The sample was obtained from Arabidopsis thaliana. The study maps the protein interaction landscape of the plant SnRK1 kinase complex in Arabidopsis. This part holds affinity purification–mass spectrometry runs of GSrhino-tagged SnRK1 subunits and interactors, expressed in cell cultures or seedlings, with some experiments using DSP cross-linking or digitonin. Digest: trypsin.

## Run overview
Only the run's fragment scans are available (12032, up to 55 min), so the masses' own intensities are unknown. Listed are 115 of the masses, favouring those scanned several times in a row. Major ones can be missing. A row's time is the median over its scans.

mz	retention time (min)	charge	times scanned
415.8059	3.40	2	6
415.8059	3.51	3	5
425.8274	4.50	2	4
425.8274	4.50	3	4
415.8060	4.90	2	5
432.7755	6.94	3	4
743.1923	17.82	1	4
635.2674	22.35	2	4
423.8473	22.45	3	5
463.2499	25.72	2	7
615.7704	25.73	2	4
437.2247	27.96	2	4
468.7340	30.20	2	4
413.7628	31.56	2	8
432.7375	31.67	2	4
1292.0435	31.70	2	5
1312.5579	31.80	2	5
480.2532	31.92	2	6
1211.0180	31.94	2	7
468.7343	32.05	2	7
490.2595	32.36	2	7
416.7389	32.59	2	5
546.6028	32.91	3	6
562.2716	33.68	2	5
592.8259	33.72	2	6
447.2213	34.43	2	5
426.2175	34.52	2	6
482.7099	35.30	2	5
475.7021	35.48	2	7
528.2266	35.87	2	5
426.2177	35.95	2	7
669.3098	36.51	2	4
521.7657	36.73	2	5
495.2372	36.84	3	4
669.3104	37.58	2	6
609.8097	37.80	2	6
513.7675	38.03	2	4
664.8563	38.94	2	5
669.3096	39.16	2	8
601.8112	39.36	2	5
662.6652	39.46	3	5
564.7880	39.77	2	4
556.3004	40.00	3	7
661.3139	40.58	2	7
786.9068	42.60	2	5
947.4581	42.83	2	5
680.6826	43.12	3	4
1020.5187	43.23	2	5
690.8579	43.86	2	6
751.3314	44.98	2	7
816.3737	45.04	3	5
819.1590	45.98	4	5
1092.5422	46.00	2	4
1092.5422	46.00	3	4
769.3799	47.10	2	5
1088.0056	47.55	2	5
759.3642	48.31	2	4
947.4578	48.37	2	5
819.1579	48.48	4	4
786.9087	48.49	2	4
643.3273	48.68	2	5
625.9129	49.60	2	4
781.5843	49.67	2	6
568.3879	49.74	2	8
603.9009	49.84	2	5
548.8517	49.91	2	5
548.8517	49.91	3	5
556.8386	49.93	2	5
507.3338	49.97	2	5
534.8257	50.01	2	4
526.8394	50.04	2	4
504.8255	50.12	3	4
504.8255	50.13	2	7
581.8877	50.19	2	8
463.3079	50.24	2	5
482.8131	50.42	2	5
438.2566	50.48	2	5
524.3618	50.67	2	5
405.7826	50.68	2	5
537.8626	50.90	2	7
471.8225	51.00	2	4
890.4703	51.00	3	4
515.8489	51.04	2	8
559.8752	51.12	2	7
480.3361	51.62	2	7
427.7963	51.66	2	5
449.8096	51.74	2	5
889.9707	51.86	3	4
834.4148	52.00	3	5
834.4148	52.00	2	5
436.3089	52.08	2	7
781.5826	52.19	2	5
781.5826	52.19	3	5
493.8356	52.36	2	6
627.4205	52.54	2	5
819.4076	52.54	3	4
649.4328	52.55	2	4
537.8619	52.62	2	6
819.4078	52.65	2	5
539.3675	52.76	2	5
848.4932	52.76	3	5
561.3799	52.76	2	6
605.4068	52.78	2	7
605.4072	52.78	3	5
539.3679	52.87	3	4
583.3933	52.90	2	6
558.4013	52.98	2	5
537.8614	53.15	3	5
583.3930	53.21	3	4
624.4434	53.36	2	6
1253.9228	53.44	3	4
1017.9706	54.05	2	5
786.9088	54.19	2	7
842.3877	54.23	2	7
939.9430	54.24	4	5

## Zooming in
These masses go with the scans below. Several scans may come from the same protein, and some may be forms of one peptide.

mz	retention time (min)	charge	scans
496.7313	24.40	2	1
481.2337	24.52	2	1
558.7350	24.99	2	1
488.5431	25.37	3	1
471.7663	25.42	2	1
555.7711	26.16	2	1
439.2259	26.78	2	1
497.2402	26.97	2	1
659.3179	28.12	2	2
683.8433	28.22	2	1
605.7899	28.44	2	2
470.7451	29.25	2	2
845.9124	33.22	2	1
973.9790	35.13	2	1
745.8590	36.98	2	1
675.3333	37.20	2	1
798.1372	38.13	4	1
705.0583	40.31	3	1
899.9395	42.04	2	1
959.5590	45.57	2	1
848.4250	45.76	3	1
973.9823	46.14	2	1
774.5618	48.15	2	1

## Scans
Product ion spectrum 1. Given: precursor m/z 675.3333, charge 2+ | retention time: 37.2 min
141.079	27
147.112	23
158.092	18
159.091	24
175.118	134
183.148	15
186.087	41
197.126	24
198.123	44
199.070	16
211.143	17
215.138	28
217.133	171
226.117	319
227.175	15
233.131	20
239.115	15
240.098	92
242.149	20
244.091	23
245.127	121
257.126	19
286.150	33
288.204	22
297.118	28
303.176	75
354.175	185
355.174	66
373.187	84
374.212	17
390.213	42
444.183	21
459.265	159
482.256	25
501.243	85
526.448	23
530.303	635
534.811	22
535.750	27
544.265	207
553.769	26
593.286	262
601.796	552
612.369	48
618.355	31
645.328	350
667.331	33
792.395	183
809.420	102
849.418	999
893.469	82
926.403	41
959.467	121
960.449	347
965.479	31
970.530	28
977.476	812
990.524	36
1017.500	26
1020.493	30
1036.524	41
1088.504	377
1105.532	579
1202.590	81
Ion assignments:
- 158.092: y1-NH3
- 175.118: y1
- 186.087: int. QG
- 198.123: int. PQ-CO
- 217.133: a2
- 226.117: int. PQ
- 244.091: int. DAG
- 245.127: b2
- 286.150: y2-NH3
- 303.176: y2
- 354.175: int. PQQ
- 355.174: b3-H2O
- 373.187: b3
- 459.265: y4
- 501.243: b4
- 530.303: y5
- 544.265: y10-H2O^2
- 593.286: y11-NH3^2
- 601.796: y11^2
- 645.328: y6
- 792.395: y7
- 849.418: y8
- 959.467: y9-H2O
- 960.449: y9-NH3
- 977.476: y9
- 1088.504: y10-NH3
- 1105.532: y10
- 1202.590: y11
Top hit: FPQQGFDAGVQR
Conf.: near certain
Source protein: Protein PAT1 homolog (PAT1, Q0WPK4)

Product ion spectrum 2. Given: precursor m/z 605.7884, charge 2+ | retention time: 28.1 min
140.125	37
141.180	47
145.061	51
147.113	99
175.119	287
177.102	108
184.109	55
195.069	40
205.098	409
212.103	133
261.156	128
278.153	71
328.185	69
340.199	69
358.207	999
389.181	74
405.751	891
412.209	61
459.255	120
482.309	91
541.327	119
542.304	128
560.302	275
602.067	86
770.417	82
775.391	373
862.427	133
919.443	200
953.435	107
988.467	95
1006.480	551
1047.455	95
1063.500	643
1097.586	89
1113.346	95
Ion assignments:
- 145.061: int. GS
- 147.113: y1
- 177.102: a2
- 184.109: int. PN-CO
- 205.098: b2
- 212.103: int. PN
- 261.156: y2
- 340.199: y3-H2O
- 358.207: y3
- 459.255: y4
- 560.302: y5
- 775.391: y7
- 862.427: y8
- 919.443: y9
- 988.467: y10-H2O
- 1006.480: y10
- 1063.500: y11
Top hit: FGSGSSQTTPNK
Conf.: near certain
Source protein: Uncharacterized protein (C24_LOCUS13173, A0A5S9XDM0)

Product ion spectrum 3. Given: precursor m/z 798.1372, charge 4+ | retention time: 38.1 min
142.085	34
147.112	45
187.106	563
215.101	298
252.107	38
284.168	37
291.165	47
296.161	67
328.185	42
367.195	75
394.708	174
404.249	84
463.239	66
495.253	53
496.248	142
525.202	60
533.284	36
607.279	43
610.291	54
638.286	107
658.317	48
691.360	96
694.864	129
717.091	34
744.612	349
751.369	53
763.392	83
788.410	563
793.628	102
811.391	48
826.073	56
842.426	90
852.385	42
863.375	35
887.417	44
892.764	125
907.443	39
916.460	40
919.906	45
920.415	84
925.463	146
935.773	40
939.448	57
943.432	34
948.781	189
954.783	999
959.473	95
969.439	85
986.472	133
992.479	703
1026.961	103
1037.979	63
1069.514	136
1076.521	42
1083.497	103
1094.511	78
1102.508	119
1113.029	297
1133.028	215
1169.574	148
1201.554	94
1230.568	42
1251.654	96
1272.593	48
Ion assignments:
- 147.112: y1
- 187.106: a2
- 215.101: b2
- 252.107: int. NH
- 291.165: y3
- 328.185: b3
- 367.195: b4-H2O
- 394.708: y8^2
- 404.249: y4
- 463.239: y9^2
- 533.284: y5
- 691.360: y7
- 694.864: y13^2
- 744.612: y28^4
- 763.392: y14^2
- 788.410: y8
- 793.628: p-H2O^4
- 842.426: y16^2
- 852.385: b8
- 892.764: y25^3
- 907.443: y17-NH3^2
- 925.463: y9
- 935.773: y26^3
- 954.783: y27^3
- 959.473: y18^2
- 992.479: y28^3
- 1026.961: b19^2
- 1069.514: y20^2
- 1083.497: b20^2
- 1113.029: y21^2
- 1133.028: b21^2
- 1169.574: y22^2
- 1201.554: b22^2
- 1251.654: y12
- 1272.593: b12
Top hit: DVIGESNHLSGYSFSAHHNIVHPSAELGSK
Conf.: near certain
Source protein: Translation initiation factor eIF2B subunit gamma (At5g19485, Q1G3F7)

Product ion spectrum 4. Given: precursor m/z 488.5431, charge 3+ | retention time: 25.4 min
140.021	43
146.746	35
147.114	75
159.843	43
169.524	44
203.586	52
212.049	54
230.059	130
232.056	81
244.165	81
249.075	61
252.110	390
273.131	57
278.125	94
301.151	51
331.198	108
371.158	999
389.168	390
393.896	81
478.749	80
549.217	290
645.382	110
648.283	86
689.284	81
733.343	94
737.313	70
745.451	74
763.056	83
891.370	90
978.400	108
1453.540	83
Ion assignments:
- 249.075: y2
- 252.110: b2
- 278.125: b5-H2O^2
- 301.151: int. KGD
- 371.158: b3-H2O
- 389.168: b3
- 549.217: y5
- 648.283: y6
- 891.370: y8
- 978.400: y9
Top hit: HNHPSNEVKGDDD
Conf.: near certain
Source protein: DNA ligase 1 (LIG1, Q42572)

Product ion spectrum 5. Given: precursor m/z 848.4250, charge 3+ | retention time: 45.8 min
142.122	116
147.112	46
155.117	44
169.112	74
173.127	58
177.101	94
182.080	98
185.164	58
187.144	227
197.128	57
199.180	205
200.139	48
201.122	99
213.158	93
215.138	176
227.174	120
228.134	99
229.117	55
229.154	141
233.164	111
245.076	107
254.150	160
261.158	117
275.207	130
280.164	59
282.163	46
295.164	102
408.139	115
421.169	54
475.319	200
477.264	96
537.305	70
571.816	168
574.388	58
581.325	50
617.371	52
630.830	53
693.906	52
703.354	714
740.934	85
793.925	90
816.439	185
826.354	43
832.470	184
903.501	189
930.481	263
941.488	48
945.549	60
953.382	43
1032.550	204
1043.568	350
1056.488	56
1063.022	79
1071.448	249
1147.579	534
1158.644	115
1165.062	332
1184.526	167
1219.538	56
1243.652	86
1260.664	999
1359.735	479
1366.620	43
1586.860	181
Ion assignments:
- 147.112: y1
- 173.127: int. SI-CO
- 185.164: int. LV-CO
- 187.144: a2
- 197.128: b2-H2O
- 200.139: int. NL-CO
- 201.122: int. SI
- 213.158: int. LV
- 215.138: b2
- 228.134: int. NL
- 229.117: int. LD
- 245.076: int. DE
- 254.150: b3-H2O
- 275.207: y2
- 408.139: int. DEY
- 421.169: int. TGFD
- 475.319: y4
- 574.388: y5
- 630.830: y11^2
- 793.925: y14^2
- 826.354: b7
- 832.470: y7
- 903.501: y8
- 1032.550: y9
- 1063.022: y18^2
- 1071.448: b9
- 1147.579: y10
- 1165.062: y20^2
- 1184.526: b10
- 1243.652: y11-NH3
- 1260.664: y11
- 1359.735: y12
- 1586.860: y14
Top hit: ITGFDEYMNLVLDEAEEVSIKK
Conf.: near certain
Source protein: Small nuclear ribonucleoprotein E (PCP, Q9ZV45)
Another precursor seems to contribute: ILPVGIHISQLQSILNLPETQTK, charge 3, m/z 848.16; its peaks: b2 227.174, y4 477.264, y6 703.354, y7 816.439, y8 930.481, y9 1043.568

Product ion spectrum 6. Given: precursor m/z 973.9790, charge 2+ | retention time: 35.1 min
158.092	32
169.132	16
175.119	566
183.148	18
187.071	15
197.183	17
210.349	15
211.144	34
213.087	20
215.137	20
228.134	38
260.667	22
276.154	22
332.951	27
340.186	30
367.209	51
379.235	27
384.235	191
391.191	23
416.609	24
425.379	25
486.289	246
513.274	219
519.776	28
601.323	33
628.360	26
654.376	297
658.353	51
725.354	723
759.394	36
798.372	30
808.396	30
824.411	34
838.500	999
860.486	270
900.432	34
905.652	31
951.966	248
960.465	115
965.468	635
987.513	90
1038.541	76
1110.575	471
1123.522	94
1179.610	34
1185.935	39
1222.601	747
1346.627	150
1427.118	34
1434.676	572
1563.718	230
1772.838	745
Ion assignments:
- 158.092: y1-NH3
- 175.119: y1
- 183.148: int. PI-CO
- 211.144: int. PI
- 213.087: int. PD
- 215.137: int. IT
- 228.134: b2
- 367.209: b3-NH3
- 384.235: b3
- 391.191: y3
- 513.274: b4
- 601.323: y5
- 658.353: y6
- 725.354: b6
- 759.394: y7
- 824.411: b7
- 960.465: y9
- 965.468: p-NH3^2
- 1123.522: y10
- 1222.601: y11
- 1346.627: b12
- 1434.676: y13
- 1563.718: y14
- 1772.838: b16
Top hit: LNREPDVYSNTGPITDR
Conf.: near certain
Source protein: Protein PAT1 homolog (PAT1, Q0WPK4)

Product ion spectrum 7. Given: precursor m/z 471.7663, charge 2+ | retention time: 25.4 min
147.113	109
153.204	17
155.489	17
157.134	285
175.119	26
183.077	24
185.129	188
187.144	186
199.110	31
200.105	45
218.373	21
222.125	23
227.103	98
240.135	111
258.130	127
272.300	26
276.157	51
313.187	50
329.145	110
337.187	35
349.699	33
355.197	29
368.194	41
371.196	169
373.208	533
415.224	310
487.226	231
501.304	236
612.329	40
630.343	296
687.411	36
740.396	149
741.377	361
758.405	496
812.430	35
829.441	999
Ion assignments:
- 147.113: y1
- 157.134: a2
- 185.129: b2
- 199.110: int. PE-CO
- 200.105: int. AQ
- 227.103: int. PE
- 276.157: y2
- 313.187: b3
- 329.145: int. AQE
- 355.197: y3-H2O
- 371.196: y6-NH3^2
- 373.208: y3
- 415.224: y7^2
- 501.304: y4
- 612.329: y5-H2O
- 630.343: y5
- 740.396: y6-H2O
- 741.377: y6-NH3
- 758.405: y6
- 829.441: y7
Top hit: IAQEKPEK
Conf.: near certain
Source protein: Protein IQ-DOMAIN 29 (IQD29, A0A1P8B0B7)

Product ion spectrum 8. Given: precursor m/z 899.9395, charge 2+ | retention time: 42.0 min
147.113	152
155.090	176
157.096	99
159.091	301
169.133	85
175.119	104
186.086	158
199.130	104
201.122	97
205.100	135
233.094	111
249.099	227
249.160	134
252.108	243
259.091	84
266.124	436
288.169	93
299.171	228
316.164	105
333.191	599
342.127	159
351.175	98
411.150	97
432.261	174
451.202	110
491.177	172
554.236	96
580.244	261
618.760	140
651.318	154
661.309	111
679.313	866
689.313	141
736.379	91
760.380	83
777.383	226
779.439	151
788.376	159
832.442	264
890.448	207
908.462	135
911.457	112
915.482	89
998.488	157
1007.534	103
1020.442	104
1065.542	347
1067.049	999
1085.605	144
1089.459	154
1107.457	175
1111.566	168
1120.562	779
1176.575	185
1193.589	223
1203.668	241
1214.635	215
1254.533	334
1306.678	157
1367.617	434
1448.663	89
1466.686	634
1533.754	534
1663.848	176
Ion assignments:
- 147.113: y1
- 159.091: imm. W
- 186.086: int. QG
- 249.099: b2-NH3
- 266.124: b2
- 316.164: y2-NH3
- 333.191: y2
- 342.127: int. PED
- 432.261: y3
- 451.202: b4
- 554.236: b10^2
- 580.244: b5
- 618.760: b11-H2O^2
- 651.318: a6
- 679.313: b6
- 689.313: int. PEDSFL
- 779.439: y6
- 1020.442: b9
- 1089.459: b10-H2O
- 1107.457: b10
- 1120.562: y9
- 1254.533: b11
- 1367.617: b12
- 1448.663: b13-H2O
- 1466.686: b13
- 1533.754: y13
Top hit: HQGQEVPEDSFLVWK
Conf.: near certain

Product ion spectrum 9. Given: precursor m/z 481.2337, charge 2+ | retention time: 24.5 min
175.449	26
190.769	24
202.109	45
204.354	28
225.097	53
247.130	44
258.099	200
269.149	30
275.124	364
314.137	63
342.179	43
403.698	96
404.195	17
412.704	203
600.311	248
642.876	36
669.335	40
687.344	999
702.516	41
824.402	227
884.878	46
Ion assignments:
- 225.097: int. HS
- 247.130: a2
- 275.124: b2
- 342.179: y3-NH3
- 403.698: y8-H2O^2
- 404.195: y8-NH3^2
- 412.704: y8^2
- 600.311: y6
- 669.335: y7-H2O
- 687.344: y7
- 824.402: y8
Top hit: HHSGPSPSR
Conf.: very likely
Source protein: CCHC-type domain-containing protein (AN1_LOCUS14673, A0A654FI58)

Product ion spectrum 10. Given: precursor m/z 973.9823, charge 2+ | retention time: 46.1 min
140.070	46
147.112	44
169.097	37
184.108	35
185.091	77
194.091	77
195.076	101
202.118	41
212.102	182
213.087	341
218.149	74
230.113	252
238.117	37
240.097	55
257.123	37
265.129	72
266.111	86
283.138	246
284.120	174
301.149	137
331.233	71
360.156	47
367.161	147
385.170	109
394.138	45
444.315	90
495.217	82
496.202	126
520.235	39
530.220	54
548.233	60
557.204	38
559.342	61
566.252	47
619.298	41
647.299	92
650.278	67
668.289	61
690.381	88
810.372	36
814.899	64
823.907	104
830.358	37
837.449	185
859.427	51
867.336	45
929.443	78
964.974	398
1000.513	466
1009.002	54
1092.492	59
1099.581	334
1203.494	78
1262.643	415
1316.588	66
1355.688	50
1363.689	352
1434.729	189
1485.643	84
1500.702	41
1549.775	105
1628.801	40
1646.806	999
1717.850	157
Ion assignments:
- 147.112: y1
- 169.097: int. AP
- 202.118: a2
- 212.102: b2-H2O
- 213.087: b2-NH3
- 218.149: y2
- 230.113: b2
- 283.138: b3-H2O
- 284.120: b3-NH3
- 301.149: b3
- 331.233: y3
- 360.156: int. MDL
- 385.170: int. TAPD
- 444.315: y4
- 495.217: b5-H2O
- 496.202: b5-NH3
- 548.233: int. PDATY
- 557.204: int. YFMD
- 559.342: y5
- 566.252: b6-H2O
- 647.299: int. PDATYV
- 668.289: b7-NH3
- 690.381: y6
- 814.899: y14-H2O^2
- 823.907: y14^2
- 830.358: b8-H2O
- 837.449: y7
- 859.427: y15^2
- 964.974: p-H2O^2
- 1000.513: y8
- 1092.492: b10-H2O
- 1099.581: y9
- 1262.643: y10
- 1363.689: y11
- 1434.729: y12
- 1628.801: y14-H2O
- 1646.806: y14
- 1717.850: y15
Top hit: QTAPDATYVYFMDLLAK
Conf.: near certain
Source protein: 26S proteasome non-ATPase regulatory subunit 8 homolog A (RPN12A, Q9SGW3)

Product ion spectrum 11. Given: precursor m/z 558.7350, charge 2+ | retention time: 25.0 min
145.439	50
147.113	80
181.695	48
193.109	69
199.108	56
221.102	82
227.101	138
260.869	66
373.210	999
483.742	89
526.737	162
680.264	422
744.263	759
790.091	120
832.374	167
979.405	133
Ion assignments:
- 147.113: y1
- 199.108: int. PE-CO
- 221.102: b2-CH4SO
- 227.101: int. PE
- 373.210: y3
- 526.737: p-CH4SO^2
- 680.264: b6-CH4SO
- 744.263: b6
- 832.374: y7
- 979.405: y8
Top hit: HM[+15.9949]NETDPEK
Conf.: near certain
Source protein: hypothetical protein (At3g17300, A0A384L5T1)

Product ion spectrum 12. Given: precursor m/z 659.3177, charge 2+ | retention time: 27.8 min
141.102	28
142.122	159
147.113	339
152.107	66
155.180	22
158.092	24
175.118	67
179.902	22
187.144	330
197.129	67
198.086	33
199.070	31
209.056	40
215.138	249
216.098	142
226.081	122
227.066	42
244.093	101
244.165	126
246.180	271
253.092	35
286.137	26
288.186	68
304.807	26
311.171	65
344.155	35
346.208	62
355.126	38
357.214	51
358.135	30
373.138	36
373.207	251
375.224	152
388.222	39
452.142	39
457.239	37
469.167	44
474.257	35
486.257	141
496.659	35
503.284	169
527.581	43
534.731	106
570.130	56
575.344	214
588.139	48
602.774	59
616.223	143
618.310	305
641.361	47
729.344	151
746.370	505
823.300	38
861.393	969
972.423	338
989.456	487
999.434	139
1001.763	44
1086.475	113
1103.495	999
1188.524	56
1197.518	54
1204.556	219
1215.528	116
Ion assignments:
- 147.113: y1
- 187.144: a2
- 197.129: b2-H2O
- 198.086: int. TN-H2O
- 215.138: b2
- 216.098: int. TN
- 244.093: int. QD
- 246.180: y2
- 311.171: b3-H2O
- 344.155: int. TNQ
- 355.126: int. DQE-H2O
- 357.214: y3-H2O
- 358.135: int. NQD
- 373.138: int. DQE
- 375.224: y3
- 457.239: b4
- 486.257: y4-NH3
- 503.284: y4
- 602.774: y10^2
- 618.310: y5
- 729.344: y6-NH3
- 746.370: y6
- 861.393: y7
- 972.423: y8-NH3
- 989.456: y8
- 1086.475: y9-NH3
- 1103.495: y9
- 1204.556: y10
Top hit: LTNQDQDQEVK
Conf.: near certain
Source protein: Cullin-associated NEDD8-dissociated protein 1 (CAND1, Q8L5Y6)

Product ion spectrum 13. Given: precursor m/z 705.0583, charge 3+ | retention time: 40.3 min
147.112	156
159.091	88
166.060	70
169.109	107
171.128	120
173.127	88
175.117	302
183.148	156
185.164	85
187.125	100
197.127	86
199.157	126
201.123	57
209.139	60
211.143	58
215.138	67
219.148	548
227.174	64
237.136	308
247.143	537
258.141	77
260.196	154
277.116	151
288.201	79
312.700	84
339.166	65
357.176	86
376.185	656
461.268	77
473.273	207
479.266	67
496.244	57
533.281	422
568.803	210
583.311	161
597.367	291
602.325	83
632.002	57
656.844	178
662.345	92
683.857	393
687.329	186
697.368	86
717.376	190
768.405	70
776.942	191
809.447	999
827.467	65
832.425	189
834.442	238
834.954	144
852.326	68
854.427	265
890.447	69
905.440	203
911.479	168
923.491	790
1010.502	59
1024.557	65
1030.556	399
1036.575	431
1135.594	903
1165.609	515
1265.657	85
Ion assignments: none made
Top hit: unknown

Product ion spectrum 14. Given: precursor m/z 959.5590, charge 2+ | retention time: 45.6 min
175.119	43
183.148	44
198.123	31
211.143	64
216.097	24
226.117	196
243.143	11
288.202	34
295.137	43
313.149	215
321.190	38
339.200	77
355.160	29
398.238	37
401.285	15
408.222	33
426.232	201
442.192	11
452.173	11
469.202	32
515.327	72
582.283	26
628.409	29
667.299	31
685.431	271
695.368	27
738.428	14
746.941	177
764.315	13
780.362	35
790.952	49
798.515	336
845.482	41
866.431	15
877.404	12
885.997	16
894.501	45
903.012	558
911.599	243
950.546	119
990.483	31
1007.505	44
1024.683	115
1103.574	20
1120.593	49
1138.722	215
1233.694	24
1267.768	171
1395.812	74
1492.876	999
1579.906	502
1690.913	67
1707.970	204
Ion assignments:
- 175.119: y1
- 183.148: a2
- 198.123: int. PQ-CO
- 211.143: b2
- 216.097: int. QS
- 226.117: int. PQ
- 288.202: y2
- 295.137: int. PQS-H2O
- 313.149: int. PQS
- 321.190: b3-H2O
- 339.200: b3
- 355.160: int. PQE
- 398.238: a4
- 401.285: y3
- 408.222: b4-H2O
- 426.232: b4
- 442.192: int. SPQE
- 469.202: int. PQEN
- 515.327: y4
- 582.283: int. PQENL
- 628.409: y5
- 667.299: int. PQSPQE
- 685.431: y6
- 695.368: int. PQENLI
- 738.428: y13-NH3^2
- 746.941: y13^2
- 798.515: y7
- 845.482: y15-H2O^2
- 877.404: b8-NH3
- 894.501: y16-NH3^2
- 903.012: y16^2
- 911.599: y8
- 950.546: p-H2O^2
- 990.483: b9-NH3
- 1007.505: b9
- 1024.683: y9
- 1103.574: b10-NH3
- 1120.593: b10
- 1138.722: y10
- 1267.768: y11
- 1395.812: y12
- 1492.876: y13
- 1579.906: y14
- 1707.970: y15
Top hit: IPQSPQENLILGLNLLR
Conf.: near certain
Source protein: 26S proteasome non-ATPase regulatory subunit 8 homolog A (RPN12A, Q9SGW3)

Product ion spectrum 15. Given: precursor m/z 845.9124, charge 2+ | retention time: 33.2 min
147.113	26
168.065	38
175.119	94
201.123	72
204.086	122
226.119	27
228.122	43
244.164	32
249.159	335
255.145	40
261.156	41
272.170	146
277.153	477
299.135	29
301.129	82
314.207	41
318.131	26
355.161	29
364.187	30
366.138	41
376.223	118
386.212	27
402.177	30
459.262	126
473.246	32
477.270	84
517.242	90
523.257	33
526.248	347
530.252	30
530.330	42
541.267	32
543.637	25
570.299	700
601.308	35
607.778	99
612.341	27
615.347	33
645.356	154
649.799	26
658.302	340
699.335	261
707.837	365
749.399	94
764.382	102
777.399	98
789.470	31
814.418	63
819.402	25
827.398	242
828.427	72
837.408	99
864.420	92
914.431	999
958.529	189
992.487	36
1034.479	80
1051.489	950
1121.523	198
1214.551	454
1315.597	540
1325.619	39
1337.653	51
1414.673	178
Ion assignments:
- 175.119: y1
- 201.123: int. VT
- 249.159: a2
- 255.145: y2-NH3
- 272.170: y2
- 277.153: b2
- 299.135: int. PSN
- 301.129: int. YH
- 314.207: int. LVT
- 355.161: int. QEP
- 364.187: int. VTY
- 376.223: b3
- 386.212: y3
- 402.177: int. TYH
- 459.262: b4-H2O
- 473.246: y4
- 477.270: b4
- 517.242: y9-H2O^2
- 526.248: y9^2
- 570.299: y5
- 607.778: y10^2
- 658.302: y11^2
- 699.335: y6
- 707.837: y12^2
- 764.382: y13^2
- 827.398: y7
- 864.420: b7
- 914.431: y8
- 992.487: b8
- 1051.489: y9
- 1121.523: b9
- 1214.551: y10
- 1315.597: y11
- 1414.673: y12
Top hit: YLVTYHSQEPSNPR
Conf.: near certain
Source protein: Eukaryotic translation initiation factor 3 subunit B (TIF3B1, Q9C5Z1)

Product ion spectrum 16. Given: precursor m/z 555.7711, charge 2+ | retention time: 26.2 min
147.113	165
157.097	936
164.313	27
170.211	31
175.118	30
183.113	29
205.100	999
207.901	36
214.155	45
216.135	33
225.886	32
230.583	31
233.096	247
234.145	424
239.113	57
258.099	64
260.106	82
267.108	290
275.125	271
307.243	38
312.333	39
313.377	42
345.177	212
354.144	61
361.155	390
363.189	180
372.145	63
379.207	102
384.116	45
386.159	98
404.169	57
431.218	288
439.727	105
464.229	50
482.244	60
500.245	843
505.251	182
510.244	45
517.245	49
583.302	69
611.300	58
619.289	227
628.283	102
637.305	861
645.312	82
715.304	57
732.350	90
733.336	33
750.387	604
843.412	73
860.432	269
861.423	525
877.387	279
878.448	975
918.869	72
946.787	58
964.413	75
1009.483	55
Ion assignments:
- 147.113: y1
- 205.100: a2
- 216.135: y2-H2O
- 233.096: b2
- 234.145: y2
- 239.113: int. HE-CO
- 260.106: int. MQ
- 267.108: int. HE
- 275.125: int. HH
- 345.177: y3-H2O
- 354.144: int. HES
- 361.155: b3
- 363.189: y3
- 379.207: int. QIH
- 386.159: int. HHE-H2O
- 404.169: int. HHE
- 431.218: y7-NH3^2
- 439.727: y7^2
- 500.245: y4
- 505.251: y8^2
- 583.302: a5
- 611.300: b5
- 619.289: y5-H2O
- 637.305: y5
- 750.387: y6
- 860.432: y7-H2O
- 861.423: y7-NH3
- 877.387: b7
- 878.448: y7
- 1009.483: y8
Top hit: TMQIHHESK
Conf.: near certain
Source protein: Protein METHYLENE BLUE SENSITIVITY 2 (MBS2, Q9FFD8) (or a close relative)

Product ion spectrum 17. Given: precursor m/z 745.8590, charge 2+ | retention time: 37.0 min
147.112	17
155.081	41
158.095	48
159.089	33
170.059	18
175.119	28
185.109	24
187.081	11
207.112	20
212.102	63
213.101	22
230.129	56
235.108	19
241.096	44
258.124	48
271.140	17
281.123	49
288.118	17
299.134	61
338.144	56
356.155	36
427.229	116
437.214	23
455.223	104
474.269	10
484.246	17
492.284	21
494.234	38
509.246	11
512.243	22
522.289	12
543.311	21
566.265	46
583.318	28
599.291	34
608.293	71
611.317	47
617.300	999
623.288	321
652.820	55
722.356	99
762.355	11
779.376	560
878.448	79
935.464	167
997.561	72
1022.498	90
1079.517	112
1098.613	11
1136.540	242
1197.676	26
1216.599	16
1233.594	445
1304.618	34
Ion assignments:
- 155.081: int. PG
- 159.089: imm. W
- 175.119: y1
- 212.102: int. PGG
- 230.129: a2
- 258.124: b2
- 271.140: int. GVGG
- 299.134: int. PGGS
- 356.155: int. PGGSG
- 455.223: int. PGGSGV
- 509.246: y5
- 566.265: y6
- 608.293: y15-H2O^2
- 617.300: y15^2
- 623.288: y7
- 652.820: y16^2
- 722.356: y8
- 762.355: y9-NH3
- 779.376: y9
- 878.448: y10
- 935.464: y11
- 1022.498: y12
- 1079.517: y13
- 1136.540: y14
- 1233.594: y15
Top hit: WAPGGSGVGVGGGGGYR
Conf.: near certain
Source protein: DEAD-box ATP-dependent RNA helicase 37 (RH37, Q84W89)

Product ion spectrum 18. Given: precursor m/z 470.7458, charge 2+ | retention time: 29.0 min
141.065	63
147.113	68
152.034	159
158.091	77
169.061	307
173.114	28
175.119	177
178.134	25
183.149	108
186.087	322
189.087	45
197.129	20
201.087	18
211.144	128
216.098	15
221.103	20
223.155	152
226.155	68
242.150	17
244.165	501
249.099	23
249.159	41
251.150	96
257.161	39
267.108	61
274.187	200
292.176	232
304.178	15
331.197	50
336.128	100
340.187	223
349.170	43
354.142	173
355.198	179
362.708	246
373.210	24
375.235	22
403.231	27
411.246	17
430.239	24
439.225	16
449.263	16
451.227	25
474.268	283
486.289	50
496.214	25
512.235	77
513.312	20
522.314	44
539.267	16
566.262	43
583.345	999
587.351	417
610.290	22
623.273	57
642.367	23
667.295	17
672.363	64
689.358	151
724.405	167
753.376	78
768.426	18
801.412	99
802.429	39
Ion assignments:
- 158.091: y1-NH3
- 175.119: y1
- 189.087: a2
- 257.161: y2-NH3
- 274.187: y2
- 336.128: b3-H2O
- 354.142: b3
- 362.708: y6^2
- 403.231: y3
- 451.227: int. EHLA
- 474.268: y4
- 587.351: y5
- 724.405: y6
Top hit: SEHLAEVR
Conf.: near certain
Source protein: Protein RNA-directed DNA methylation 3 (RDM3, F4JW79)

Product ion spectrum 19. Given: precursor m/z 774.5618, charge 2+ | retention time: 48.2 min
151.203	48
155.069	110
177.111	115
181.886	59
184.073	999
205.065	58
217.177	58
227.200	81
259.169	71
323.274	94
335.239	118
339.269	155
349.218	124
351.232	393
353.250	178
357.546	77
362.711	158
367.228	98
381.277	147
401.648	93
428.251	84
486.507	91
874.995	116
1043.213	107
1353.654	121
Ion assignments: none made
Top hit: unassigned

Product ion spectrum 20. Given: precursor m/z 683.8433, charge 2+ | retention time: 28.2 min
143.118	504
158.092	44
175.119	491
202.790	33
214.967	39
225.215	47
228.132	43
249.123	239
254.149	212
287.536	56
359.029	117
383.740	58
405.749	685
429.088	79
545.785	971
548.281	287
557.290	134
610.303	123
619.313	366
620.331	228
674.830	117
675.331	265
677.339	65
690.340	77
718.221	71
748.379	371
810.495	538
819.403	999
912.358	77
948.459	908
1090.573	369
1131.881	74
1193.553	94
Ion assignments:
- 158.092: y1-NH3
- 175.119: y1
- 249.123: a2
- 545.785: y9^2
- 548.281: b4
- 610.303: y10^2
- 619.313: b5
- 674.830: p-H2O^2
- 675.331: p-NH3^2
- 677.339: y5
- 690.340: b6
- 748.379: y6
- 819.403: b7
- 948.459: y8
- 1090.573: y9
Top hit: FEK[+14.0157]EAAEMNKR
Conf.: very likely
Source protein: Elongation factor 1-alpha 1 (A1, P0DH99)

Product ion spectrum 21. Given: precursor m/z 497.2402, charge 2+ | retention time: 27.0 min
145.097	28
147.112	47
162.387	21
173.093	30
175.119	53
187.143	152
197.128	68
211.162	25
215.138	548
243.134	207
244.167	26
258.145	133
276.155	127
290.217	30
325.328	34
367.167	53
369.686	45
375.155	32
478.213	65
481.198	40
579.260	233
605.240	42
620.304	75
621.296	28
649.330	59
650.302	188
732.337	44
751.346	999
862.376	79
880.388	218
Ion assignments:
- 145.097: int. TA-CO
- 147.112: y1
- 173.093: int. TA
- 215.138: a2
- 243.134: b2
- 258.145: y2-H2O
- 276.155: y2
- 367.167: y7-H2O^2
- 478.213: y4
- 579.260: y5
- 650.302: y6
- 751.346: y7
- 862.376: y8-H2O
- 880.388: y8
Top hit: LETATSDEK
Conf.: near certain
Source protein: Pumilio homolog 2 (APUM2, Q9ZW06)

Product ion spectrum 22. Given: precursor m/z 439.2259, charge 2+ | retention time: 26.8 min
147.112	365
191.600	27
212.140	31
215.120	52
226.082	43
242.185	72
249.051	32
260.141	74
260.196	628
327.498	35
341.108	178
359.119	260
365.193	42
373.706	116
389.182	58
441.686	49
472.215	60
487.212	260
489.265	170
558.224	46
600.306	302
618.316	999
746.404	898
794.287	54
Ion assignments:
- 147.112: y1
- 242.185: y2-H2O
- 260.141: b2
- 260.196: y2
- 341.108: int. END-H2O
- 359.119: int. END
- 365.193: y6-NH3^2
- 373.706: y6^2
- 389.182: b3
- 487.212: int. KEND
- 489.265: y4
- 600.306: y5-H2O
- 618.316: y5
- 746.404: y6
Top hit: MKENDLK
Conf.: near certain
Source protein: Cyclin-like protein (At1g70620, A0A1P8AML1)

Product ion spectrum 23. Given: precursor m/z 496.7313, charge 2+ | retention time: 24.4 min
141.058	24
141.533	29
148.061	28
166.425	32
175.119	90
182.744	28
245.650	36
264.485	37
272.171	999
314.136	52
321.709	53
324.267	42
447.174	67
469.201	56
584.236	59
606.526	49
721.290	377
Ion assignments:
- 175.119: y1
- 272.171: y2
- 314.136: b3-H2O
- 447.174: int. GHHD
- 469.201: b4
- 721.290: b6
Top hit: HHGHHDPR
Conf.: likely
Source protein: Protein kinase domain-containing protein (At5g57610, A0A178UE09), if the peptide is right

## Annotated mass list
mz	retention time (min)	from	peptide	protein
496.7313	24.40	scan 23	HHGHHDPR (uncertain)	Protein kinase domain-containing protein (A0A178UE09), if the peptide is right
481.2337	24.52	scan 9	HHSGPSPSR	CCHC-type domain-containing protein (A0A654FI58)
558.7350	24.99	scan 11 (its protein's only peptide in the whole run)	HM[+15.9949]NETDPEK	hypothetical protein (A0A384L5T1) (rests on one peptide)
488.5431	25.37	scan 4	HNHPSNEVKGDDD	LIG1
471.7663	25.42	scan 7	IAQEKPEK	IQD29
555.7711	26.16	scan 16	TMQIHHESK	MBS2 (or a close relative)
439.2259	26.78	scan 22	MKENDLK	Cyclin-like protein (A0A1P8AML1)
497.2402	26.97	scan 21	LETATSDEK	APUM2
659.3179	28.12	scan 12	LTNQDQDQEVK	CAND1
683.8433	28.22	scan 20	FEK[+14.0157]EAAEMNKR	A1
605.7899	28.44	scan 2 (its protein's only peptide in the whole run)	FGSGSSQTTPNK	Uncharacterized protein (A0A5S9XDM0) (rests on one peptide)
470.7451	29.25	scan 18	SEHLAEVR	RDM3
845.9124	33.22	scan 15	YLVTYHSQEPSNPR	TIF3B1
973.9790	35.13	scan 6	LNREPDVYSNTGPITDR	PAT1
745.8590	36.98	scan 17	WAPGGSGVGVGGGGGYR	RH37
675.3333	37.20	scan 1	FPQQGFDAGVQR	PAT1
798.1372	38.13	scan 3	DVIGESNHLSGYSFSAHHNIVHPSAELGSK	Translation initiation factor eIF2B subunit gamma (Q1G3F7)
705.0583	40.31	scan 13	not assigned	-
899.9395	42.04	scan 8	HQGQEVPEDSFLVWK	-
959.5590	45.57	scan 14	IPQSPQENLILGLNLLR	RPN12A
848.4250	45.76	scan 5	ITGFDEYMNLVLDEAEEVSIKK	PCP
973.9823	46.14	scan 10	QTAPDATYVYFMDLLAK	RPN12A
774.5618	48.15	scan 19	not assigned	-

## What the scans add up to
- Scans 1 and 6: 2 peptides of Protein PAT1 homolog (PAT1, Q0WPK4). These scans cover residues 95-111 and 372-383 of its 793 residues.
- Scans 10 and 14: 2 peptides of 26S proteasome non-ATPase regulatory subunit 8 homolog A (RPN12A, Q9SGW3). These scans cover residues 99-115 and 165-181 of its 267 residues.